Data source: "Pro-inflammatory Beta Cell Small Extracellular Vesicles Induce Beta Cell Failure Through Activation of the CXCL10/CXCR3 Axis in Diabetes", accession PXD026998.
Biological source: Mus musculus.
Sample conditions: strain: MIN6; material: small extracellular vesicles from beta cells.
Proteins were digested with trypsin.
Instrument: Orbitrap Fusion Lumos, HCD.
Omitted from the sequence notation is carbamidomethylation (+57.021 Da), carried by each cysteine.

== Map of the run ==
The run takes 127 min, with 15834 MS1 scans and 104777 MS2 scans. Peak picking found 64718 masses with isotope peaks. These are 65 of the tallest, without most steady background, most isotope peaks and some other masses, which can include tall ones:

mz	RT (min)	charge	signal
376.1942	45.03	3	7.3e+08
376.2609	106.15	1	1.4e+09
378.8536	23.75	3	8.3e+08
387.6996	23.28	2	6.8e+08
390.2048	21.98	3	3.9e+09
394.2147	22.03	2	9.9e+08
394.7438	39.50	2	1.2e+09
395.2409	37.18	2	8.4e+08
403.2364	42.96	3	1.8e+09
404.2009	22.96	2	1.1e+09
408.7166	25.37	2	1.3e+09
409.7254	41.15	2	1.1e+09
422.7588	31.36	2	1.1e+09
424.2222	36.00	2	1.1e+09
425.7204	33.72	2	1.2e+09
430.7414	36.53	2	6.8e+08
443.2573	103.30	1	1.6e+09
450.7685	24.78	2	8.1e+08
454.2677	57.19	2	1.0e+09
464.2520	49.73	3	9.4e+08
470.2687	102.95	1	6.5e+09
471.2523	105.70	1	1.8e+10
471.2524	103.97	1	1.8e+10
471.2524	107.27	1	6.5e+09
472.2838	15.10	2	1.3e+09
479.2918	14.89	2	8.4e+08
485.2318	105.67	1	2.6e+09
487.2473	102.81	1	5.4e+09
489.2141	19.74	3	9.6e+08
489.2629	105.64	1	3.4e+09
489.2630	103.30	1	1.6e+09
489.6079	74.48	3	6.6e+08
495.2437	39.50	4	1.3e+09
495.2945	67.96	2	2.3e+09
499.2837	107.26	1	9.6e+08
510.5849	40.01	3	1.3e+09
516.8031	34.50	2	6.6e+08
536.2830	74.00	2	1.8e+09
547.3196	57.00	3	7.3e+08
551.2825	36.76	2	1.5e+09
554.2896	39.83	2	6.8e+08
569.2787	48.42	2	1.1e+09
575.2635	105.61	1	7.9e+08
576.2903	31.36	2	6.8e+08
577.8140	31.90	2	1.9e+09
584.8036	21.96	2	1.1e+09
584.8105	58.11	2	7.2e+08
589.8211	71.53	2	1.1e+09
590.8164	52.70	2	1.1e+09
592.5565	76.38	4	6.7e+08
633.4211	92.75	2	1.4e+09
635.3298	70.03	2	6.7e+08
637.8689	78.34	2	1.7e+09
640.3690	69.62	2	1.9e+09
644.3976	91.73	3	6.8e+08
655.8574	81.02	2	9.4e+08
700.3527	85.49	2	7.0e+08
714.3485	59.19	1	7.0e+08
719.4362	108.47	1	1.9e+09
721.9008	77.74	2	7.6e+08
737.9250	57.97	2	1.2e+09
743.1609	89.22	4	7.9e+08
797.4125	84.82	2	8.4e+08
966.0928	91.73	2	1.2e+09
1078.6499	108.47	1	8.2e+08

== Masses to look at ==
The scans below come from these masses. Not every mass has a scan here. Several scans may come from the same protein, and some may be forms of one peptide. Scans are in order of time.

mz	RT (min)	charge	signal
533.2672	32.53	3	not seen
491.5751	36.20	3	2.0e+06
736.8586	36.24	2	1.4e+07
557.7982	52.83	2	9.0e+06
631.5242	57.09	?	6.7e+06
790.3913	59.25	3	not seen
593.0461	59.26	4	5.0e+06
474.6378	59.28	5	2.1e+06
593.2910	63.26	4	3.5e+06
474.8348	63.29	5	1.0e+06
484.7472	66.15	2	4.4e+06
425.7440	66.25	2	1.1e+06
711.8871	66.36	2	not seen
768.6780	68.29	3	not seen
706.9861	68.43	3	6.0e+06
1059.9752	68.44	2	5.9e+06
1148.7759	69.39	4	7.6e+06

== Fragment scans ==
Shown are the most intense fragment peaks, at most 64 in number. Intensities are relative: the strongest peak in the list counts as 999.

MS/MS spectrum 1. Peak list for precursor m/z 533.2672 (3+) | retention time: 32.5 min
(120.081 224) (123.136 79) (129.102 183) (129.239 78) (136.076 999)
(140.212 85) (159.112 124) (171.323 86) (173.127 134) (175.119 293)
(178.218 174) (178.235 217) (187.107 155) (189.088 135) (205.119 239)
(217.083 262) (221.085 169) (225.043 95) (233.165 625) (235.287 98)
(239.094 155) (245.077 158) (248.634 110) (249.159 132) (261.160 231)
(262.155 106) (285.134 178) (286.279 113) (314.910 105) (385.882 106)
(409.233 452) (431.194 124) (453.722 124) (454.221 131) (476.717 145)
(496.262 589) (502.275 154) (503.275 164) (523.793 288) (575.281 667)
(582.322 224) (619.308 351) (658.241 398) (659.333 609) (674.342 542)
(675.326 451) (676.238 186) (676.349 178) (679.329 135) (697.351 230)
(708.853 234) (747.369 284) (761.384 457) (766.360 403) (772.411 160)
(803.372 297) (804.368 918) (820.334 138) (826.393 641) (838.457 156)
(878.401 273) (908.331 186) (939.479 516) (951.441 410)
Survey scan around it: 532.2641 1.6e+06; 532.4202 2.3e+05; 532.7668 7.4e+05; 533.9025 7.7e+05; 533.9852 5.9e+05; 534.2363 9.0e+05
Interpretation: unidentified

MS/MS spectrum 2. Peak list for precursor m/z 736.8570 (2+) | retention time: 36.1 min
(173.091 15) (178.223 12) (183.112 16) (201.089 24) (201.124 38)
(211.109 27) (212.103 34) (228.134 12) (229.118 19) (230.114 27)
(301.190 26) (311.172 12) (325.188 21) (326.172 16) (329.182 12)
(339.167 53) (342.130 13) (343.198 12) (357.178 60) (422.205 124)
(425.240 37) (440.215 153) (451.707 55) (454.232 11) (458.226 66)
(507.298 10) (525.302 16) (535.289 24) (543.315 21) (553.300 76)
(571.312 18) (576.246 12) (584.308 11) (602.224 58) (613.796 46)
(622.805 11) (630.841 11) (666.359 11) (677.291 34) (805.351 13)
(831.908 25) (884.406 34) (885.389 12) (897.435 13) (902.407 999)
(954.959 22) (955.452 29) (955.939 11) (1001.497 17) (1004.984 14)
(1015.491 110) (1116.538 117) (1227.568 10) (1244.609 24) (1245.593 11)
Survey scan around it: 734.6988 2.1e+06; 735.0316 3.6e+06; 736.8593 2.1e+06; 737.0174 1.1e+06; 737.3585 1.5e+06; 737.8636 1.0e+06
Interpretation: EVQTLPQTCDGPK
Certainty: very strong, 99%
Annotation: a2 201.124; b2-H2O 211.109; int(QT-H2O) 212.103; int(VQ) 228.134; b2 229.118; int(QT) 230.114; y3 301.190; int(QTL-H2O) 325.188; a3 329.182; b3-H2O 339.167; int(QTL) 343.198; b3 357.178; b4-H2O 440.215; y8 2+ 451.707; b4 458.226; a5 543.315; b5-H2O 553.300; b5 571.312; y5 576.246; int(PQTCD) 602.224; y11-H2O 2+ 613.796; y11 2+ 622.805; y6 677.291; y7 805.351; y8-H2O 884.406; y8-NH3 885.389; y8 902.407; y9 1015.491; y10 1116.538; y11-NH3 1227.568; y11 1244.609

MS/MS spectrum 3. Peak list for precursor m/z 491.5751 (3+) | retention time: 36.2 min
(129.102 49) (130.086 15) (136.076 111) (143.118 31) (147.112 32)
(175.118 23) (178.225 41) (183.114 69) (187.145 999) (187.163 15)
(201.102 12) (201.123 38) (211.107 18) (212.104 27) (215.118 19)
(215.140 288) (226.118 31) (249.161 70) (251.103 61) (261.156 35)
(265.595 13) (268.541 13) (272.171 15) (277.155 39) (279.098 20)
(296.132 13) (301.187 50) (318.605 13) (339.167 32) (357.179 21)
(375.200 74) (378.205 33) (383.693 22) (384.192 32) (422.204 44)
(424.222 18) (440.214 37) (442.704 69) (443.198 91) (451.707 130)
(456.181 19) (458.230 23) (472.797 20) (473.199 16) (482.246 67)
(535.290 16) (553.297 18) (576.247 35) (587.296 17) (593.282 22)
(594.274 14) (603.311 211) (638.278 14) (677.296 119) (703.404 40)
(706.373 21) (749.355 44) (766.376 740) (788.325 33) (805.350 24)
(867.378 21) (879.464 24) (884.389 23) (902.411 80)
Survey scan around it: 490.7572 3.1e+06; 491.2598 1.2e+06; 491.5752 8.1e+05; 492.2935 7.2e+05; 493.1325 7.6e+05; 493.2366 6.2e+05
The same neutral mass as scan 2, at another charge and at about the same time. The peaks in common include that scan's b3, b4, y3, y5, y6, y7, y8 and y8 2+.
Interpretation: EVQTLPQTCDGPK
Certainty: very strong, 99%
Annotation: y1-H2O 129.102; y1-NH3 130.086; y1 147.112; a2 201.123; b2-H2O 211.107; y3 301.187; b3-H2O 339.167; b3 357.179; b4-H2O 440.214; y8-H2O 2+ 442.704; y8-NH3 2+ 443.198; y8 2+ 451.707; b4 458.230; b5-H2O 553.297; y5 576.247; y6 677.296; y7-NH3 788.325; y7 805.350; b8-H2O 879.464; y8-H2O 884.389; y8 902.411

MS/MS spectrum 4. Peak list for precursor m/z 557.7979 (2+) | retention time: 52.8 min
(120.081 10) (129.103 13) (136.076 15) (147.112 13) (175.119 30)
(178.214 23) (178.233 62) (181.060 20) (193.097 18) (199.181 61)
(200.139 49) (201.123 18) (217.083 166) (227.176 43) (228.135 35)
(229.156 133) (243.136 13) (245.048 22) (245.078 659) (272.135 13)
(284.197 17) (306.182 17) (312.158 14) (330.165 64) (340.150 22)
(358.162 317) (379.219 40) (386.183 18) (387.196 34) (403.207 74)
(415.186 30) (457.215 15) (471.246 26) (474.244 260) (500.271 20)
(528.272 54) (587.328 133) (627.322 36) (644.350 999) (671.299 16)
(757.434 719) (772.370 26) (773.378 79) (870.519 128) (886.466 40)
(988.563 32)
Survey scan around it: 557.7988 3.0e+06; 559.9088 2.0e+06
Interpretation: DEILGIANNR
Certainty: very strong, 99%
Annotation: y1 175.119; int(IL-CO) 199.181; a2 217.083; int(IL) 227.176; int(EI) 243.136; b2 245.078; y2-NH3 272.135; int(ILG) 284.197; a3 330.165; b3-H2O 340.150; b3 358.162; y7 2+ 379.219; y3-NH3 386.183; y3 403.207; y4-NH3 457.215; b4 471.246; y4 474.244; a5 500.271; b5 528.272; y5 587.328; y6-NH3 627.322; y6 644.350; y7 757.434; y8 870.519

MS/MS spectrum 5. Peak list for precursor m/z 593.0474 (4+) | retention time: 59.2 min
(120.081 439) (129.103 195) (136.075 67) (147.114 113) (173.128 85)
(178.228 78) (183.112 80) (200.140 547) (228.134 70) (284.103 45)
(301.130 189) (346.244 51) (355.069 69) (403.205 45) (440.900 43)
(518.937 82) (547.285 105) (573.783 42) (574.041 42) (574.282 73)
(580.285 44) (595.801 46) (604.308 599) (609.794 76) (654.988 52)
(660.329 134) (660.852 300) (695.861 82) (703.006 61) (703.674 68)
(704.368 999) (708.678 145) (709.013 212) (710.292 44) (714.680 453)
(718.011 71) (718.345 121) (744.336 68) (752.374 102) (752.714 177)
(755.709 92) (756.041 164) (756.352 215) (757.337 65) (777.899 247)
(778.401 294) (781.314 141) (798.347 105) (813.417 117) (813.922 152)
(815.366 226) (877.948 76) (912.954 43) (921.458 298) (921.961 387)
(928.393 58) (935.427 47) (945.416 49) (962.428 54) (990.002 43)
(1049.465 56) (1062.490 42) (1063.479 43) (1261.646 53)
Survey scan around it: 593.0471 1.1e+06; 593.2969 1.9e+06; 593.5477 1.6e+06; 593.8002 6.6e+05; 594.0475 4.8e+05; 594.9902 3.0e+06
Interpretation: NLYHSEAFSINFRDAEEAKK
Certainty: very strong, 99%
Annotation: imm F 120.081; y1-H2O 129.103; imm Y 136.075; y1 147.114; a2 200.140; b2 228.134; int(YH) 301.130; y3 346.244; y10 3+ 403.205; y11 3+ 440.900; y13 3+ 518.937; y9 2+ 547.285; y10-NH3 2+ 595.801; y10 2+ 604.308; y17 3+ 660.329; y11 2+ 660.852; y12-NH3 2+ 695.861; y12 2+ 704.368; y18 3+ 714.680; b6 744.336; y19 3+ 752.374; y19 3+ M+1 752.714; y13 2+ 777.899; y13 2+ M+1 778.401; b7-NH3 798.347; y14 2+ 813.417; y14 2+ M+1 813.922; b7 815.366; y15 2+ 877.948; y16-NH3 2+ 912.954; y16 2+ 921.458; y16 2+ M+1 921.961; b8-NH3 945.416; b8 962.428; y17 2+ 990.002; b9 1049.465; y18-H2O 2+ 1062.490

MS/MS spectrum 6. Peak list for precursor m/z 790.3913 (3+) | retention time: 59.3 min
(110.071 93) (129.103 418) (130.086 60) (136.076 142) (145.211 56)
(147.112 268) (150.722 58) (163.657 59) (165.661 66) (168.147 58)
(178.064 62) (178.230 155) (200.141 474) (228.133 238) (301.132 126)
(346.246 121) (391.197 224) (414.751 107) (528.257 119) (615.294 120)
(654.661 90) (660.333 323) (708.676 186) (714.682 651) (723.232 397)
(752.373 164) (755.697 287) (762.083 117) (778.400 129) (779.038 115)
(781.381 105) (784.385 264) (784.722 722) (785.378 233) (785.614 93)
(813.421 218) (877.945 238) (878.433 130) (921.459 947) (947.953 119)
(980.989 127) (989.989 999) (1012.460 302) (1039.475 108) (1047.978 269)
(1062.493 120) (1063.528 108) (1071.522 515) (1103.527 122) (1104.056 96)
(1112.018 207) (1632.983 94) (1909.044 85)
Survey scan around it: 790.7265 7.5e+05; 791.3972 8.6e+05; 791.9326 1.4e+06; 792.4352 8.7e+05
The same neutral mass as scan 5, at another charge and at about the same time. Recurring here: scan 5's y1, y3, y14 2+, y15 2+, y16 2+, y17 2+, y18 3+ and y19 3+.
Interpretation: NLYHSEAFSINFRDAEEAKK
Certainty: strong, 90%
Annotation: imm H 110.071; y1-H2O 129.103; y1-NH3 130.086; imm Y 136.076; y1 147.112; a2 200.141; b2 228.133; int(YH) 301.132; y3 346.246; b3 391.197; b4 528.257; b5 615.294; y18 3+ 714.682; y19 3+ 752.373; b13-H2O 2+ 781.381; parent-H2O 3+ 784.385; parent-NH3 3+ 784.722; y14 2+ 813.421; y15 2+ 877.945; y16 2+ 921.459; b16 2+ 947.953; y17-H2O 2+ 980.989; y17 2+ 989.989; b17 2+ 1012.460; b18-NH3 2+ 1039.475; b18 2+ 1047.978; y18-H2O 2+ 1062.493; y18 2+ 1071.522; b19-NH3 2+ 1103.527; b19 2+ 1112.018

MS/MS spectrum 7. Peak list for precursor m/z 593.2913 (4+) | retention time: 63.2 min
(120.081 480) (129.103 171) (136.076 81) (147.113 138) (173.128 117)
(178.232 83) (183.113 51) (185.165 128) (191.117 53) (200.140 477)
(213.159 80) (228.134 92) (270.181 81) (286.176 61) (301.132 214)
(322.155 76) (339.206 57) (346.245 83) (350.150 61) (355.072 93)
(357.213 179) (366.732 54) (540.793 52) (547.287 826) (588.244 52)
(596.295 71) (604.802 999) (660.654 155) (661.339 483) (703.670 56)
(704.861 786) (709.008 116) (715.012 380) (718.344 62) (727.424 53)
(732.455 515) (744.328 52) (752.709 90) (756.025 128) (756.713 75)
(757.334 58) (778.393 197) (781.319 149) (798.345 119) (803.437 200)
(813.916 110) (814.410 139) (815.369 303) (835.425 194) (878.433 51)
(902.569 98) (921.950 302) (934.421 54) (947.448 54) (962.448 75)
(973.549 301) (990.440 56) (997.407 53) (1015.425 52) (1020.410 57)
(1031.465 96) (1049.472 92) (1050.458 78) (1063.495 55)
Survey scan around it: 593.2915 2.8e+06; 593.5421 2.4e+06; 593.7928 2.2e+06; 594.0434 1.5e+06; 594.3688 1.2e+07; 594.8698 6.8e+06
Against scan 5, this peptide measures about 0.98 Da heavier. Recurring here: scan 5's b2, b6, b7, b8, b9, y1, y3 and y9 2+. Moved by the same mass, divided by the ion's charge: that scan's y10 2+ to 604.802, y11 2+ to 661.339, y12 2+ to 704.861, y13 2+ to 778.393, y14 2+ to 813.916.
Interpretation: NLYHSEAFSIN(deam)FRDAEEAKK
Certainty: very strong, 98%
Annotation: imm F 120.081; y1-H2O 129.103; imm Y 136.076; y1 147.113; a2 200.140; b2 228.134; int(YH) 301.132; y3 346.245; y9 2+ 547.287; y10-NH3 2+ 596.295; y10 2+ 604.802; y17 3+ 660.654; y11 2+ 661.339; y12 2+ 704.861; y18 3+ 715.012; b6 744.328; y19 3+ 752.709; y13 2+ 778.393; b7-NH3 798.345; y14 2+ 813.916; y14 2+ M+1 814.410; b7 815.369; y15 2+ 878.433; y16 2+ 921.950; b8 962.448; b9-H2O 1031.465; b9 1049.472; y18-NH3 2+ 1063.495

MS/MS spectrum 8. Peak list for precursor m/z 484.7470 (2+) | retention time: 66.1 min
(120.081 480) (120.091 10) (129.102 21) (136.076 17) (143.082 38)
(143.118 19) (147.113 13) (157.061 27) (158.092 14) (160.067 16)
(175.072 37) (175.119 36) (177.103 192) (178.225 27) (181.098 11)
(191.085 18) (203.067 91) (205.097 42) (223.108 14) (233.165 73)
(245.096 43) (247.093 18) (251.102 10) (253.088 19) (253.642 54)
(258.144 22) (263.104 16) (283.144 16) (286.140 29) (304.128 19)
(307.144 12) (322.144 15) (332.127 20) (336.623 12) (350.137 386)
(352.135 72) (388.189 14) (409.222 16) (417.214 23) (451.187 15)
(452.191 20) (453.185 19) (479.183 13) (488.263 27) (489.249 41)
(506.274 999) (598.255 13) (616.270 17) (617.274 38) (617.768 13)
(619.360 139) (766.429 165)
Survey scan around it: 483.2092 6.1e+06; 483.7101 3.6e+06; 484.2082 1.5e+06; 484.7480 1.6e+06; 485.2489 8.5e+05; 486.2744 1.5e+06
Interpretation: SDFIPSFR
Certainty: very strong, 99%
Annotation: imm F 120.081; y1-NH3 158.092; a2 175.072; y1 175.119; b2 203.067; y4 2+ 253.642; int(DF) 263.104; a3 322.144; b3-H2O 332.127; b3 350.137; y3 409.222; y4-H2O 488.263; y4-NH3 489.249; y4 506.274; y5 619.360; y6 766.429

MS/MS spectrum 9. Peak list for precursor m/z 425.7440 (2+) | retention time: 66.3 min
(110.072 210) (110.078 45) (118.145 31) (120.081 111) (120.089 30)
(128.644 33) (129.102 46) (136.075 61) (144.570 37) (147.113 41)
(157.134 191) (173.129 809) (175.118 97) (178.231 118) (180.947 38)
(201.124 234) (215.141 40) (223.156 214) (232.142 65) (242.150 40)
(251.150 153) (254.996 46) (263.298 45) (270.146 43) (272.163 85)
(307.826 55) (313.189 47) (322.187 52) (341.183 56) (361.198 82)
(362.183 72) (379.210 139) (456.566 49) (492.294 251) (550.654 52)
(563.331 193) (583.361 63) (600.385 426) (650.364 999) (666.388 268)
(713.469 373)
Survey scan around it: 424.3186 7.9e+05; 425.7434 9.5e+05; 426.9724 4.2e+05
Interpretation: SLSALFGR
Certainty: very strong, 99%
Annotation: imm F 120.081; a2 173.129; y1 175.118; b2 201.124; y2 232.142; b3-H2O 270.146; int(LSA) 272.163; b4-H2O 341.183; y3-H2O 361.198; y3-NH3 362.183; y3 379.210; y4 492.294; y5 563.331; y6 650.364

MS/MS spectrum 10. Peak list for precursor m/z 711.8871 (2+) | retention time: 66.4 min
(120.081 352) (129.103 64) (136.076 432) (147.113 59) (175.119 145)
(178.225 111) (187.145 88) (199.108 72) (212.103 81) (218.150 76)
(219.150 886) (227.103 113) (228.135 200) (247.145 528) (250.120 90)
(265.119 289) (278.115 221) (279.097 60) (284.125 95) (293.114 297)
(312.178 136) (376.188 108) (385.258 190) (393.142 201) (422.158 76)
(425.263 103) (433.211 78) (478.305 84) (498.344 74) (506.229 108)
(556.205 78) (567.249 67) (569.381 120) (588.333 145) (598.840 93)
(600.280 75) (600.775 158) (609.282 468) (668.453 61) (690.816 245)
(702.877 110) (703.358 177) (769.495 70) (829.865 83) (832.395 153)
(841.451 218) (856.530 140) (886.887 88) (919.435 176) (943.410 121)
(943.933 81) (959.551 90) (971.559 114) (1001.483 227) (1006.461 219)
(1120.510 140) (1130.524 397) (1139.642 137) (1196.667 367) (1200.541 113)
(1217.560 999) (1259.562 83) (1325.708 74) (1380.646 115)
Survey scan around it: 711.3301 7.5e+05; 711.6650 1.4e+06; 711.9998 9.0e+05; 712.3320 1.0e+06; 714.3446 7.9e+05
Interpretation: unassigned

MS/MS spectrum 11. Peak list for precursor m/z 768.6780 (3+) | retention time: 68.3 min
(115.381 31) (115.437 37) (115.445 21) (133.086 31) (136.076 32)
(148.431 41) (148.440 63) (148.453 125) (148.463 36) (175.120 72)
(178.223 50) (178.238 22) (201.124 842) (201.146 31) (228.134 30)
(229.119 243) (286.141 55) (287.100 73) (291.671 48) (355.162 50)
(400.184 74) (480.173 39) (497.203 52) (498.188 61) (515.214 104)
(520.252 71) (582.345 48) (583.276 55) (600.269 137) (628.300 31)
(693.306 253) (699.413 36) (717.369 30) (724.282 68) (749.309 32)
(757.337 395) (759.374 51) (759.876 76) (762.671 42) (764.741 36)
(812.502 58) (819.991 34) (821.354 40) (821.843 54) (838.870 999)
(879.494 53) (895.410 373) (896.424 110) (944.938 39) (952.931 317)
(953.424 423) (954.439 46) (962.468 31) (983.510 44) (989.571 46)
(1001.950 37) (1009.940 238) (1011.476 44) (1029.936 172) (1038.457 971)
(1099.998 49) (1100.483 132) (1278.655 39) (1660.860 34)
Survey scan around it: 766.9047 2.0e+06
Interpretation: DLGNDIYQWCGSSSNRFER
Certainty: very strong, 99%
Annotation: imm Y 136.076; y1 175.120; a2 201.124; b2 229.119; b3 286.141; int(GND) 287.100; b4 400.184; b5-H2O 497.203; b5-NH3 498.188; b5 515.214; y9 2+ 520.252; y10 2+ 600.269; b6 628.300; y11 2+ 693.306; y12 2+ 757.337; parent-H2O 3+ 762.671; y13 2+ 838.870; y14 2+ 895.410; y15 2+ 952.931; y15 2+ M+1 953.424; y16 2+ 1009.940; y17-NH3 2+ 1029.936; y17 2+ 1038.457

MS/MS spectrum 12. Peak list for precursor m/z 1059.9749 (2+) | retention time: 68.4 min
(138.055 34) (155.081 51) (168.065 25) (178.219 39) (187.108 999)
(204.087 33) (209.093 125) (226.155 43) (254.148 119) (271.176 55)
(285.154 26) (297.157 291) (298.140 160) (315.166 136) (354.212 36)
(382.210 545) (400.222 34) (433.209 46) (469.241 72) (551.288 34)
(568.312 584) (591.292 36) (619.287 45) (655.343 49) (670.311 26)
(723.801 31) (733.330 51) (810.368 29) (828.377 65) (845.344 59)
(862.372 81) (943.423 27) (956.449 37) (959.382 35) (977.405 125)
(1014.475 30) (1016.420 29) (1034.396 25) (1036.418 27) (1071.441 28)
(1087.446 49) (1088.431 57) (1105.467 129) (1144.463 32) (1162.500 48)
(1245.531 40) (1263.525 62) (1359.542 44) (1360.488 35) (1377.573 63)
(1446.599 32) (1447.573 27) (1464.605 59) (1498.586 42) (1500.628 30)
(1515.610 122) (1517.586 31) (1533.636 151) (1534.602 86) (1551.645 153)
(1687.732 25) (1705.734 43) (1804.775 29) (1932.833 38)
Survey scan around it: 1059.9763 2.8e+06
Interpretation: VGFEWNEDGAGTNSSPGVQPA
Certainty: very strong, 99%
Annotation: int(PG) 155.081; y2 187.108; int(PGV) 254.148; int(GVQ) 285.154; y3-H2O 297.157; y3-NH3 298.140; y3 315.166; int(PGVQ) 382.210; b4 433.209; y6-NH3 551.288; y6 568.312; a5 591.292; b5 619.287; y7 655.343; b6 733.330; b7-NH3 845.344; b7 862.372; b8-H2O 959.382; b8 977.405; y11 1014.475; b9-H2O 1016.420; b10-H2O 1087.446; b10-NH3 1088.431; b10 1105.467; b11-H2O 1144.463; b11 1162.500; b12-H2O 1245.531; b12 1263.525; b13-H2O 1359.542; b13 1377.573; b14-H2O 1446.599; b14-NH3 1447.573; b14 1464.605; b15-H2O 1533.636; b15-NH3 1534.602; b15 1551.645; b17 1705.734; b18 1804.775; b19 1932.833

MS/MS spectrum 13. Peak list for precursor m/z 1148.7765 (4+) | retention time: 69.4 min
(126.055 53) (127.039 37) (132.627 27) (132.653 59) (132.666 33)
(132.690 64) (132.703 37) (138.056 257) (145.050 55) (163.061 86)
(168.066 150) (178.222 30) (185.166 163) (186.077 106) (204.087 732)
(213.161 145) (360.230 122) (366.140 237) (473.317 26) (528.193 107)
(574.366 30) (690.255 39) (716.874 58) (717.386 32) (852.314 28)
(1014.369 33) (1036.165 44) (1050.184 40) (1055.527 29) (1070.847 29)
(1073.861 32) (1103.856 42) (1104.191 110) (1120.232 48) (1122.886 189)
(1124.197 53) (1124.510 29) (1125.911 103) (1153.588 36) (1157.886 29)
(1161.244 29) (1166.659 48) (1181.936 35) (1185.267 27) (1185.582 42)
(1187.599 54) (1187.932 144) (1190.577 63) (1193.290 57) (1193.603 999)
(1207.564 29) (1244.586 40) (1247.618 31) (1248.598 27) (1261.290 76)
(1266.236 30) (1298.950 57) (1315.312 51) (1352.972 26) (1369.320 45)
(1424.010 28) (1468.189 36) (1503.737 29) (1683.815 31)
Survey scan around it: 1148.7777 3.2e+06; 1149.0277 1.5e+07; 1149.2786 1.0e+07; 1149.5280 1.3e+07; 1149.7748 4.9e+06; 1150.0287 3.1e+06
Interpretation: VIFITANEANHNSN(HexNAc2Hex5)TTTDEHGLAQFSITTTK
Certainty: strong, 90%
Annotation: oxonium HexNAc fragment 138.056; oxonium HexNAc-2H2O 168.066; a2 185.166; oxonium HexNAc-H2O 186.077; oxonium HexNAc 204.087; b2 213.161; b3 360.230; oxonium HexHexNAc 366.140; b4 473.317; oxonium Hex2HexNAc 528.193; b5 574.366; y13 2+ 716.874; y11 1166.659; b22 2+ 1190.577; b11-NH3 1193.603; y23 2+ 1244.586; Y2 3+ 1261.290; Y3 3+ 1315.312; Y4 3+ 1369.320

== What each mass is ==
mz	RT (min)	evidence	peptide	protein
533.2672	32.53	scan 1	not assigned	-
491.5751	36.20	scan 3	EVQTLPQTCDGPK	-
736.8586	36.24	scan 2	EVQTLPQTCDGPK	-
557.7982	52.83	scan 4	DEILGIANNR	-
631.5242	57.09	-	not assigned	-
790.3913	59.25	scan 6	NLYHSEAFSINFRDAEEAKK	-
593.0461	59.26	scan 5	NLYHSEAFSINFRDAEEAKK	-
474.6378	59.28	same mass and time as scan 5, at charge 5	NLYHSEAFSINFRDAEEAKK	-
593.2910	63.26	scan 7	NLYHSEAFSIN(deam)FRDAEEAKK	-
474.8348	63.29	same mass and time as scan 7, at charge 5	NLYHSEAFSIN(deam)FRDAEEAKK	-
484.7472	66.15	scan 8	SDFIPSFR	-
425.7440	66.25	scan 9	SLSALFGR	B4galt3
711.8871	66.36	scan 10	not assigned	-
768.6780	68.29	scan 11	DLGNDIYQWCGSSSNRFER	-
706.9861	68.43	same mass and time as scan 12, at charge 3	VGFEWNEDGAGTNSSPGVQPA	-
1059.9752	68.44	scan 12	VGFEWNEDGAGTNSSPGVQPA	-
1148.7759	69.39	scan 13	VIFITANEANHNSN(HexNAc2Hex5)TTTDEHGLAQFSITTTK	-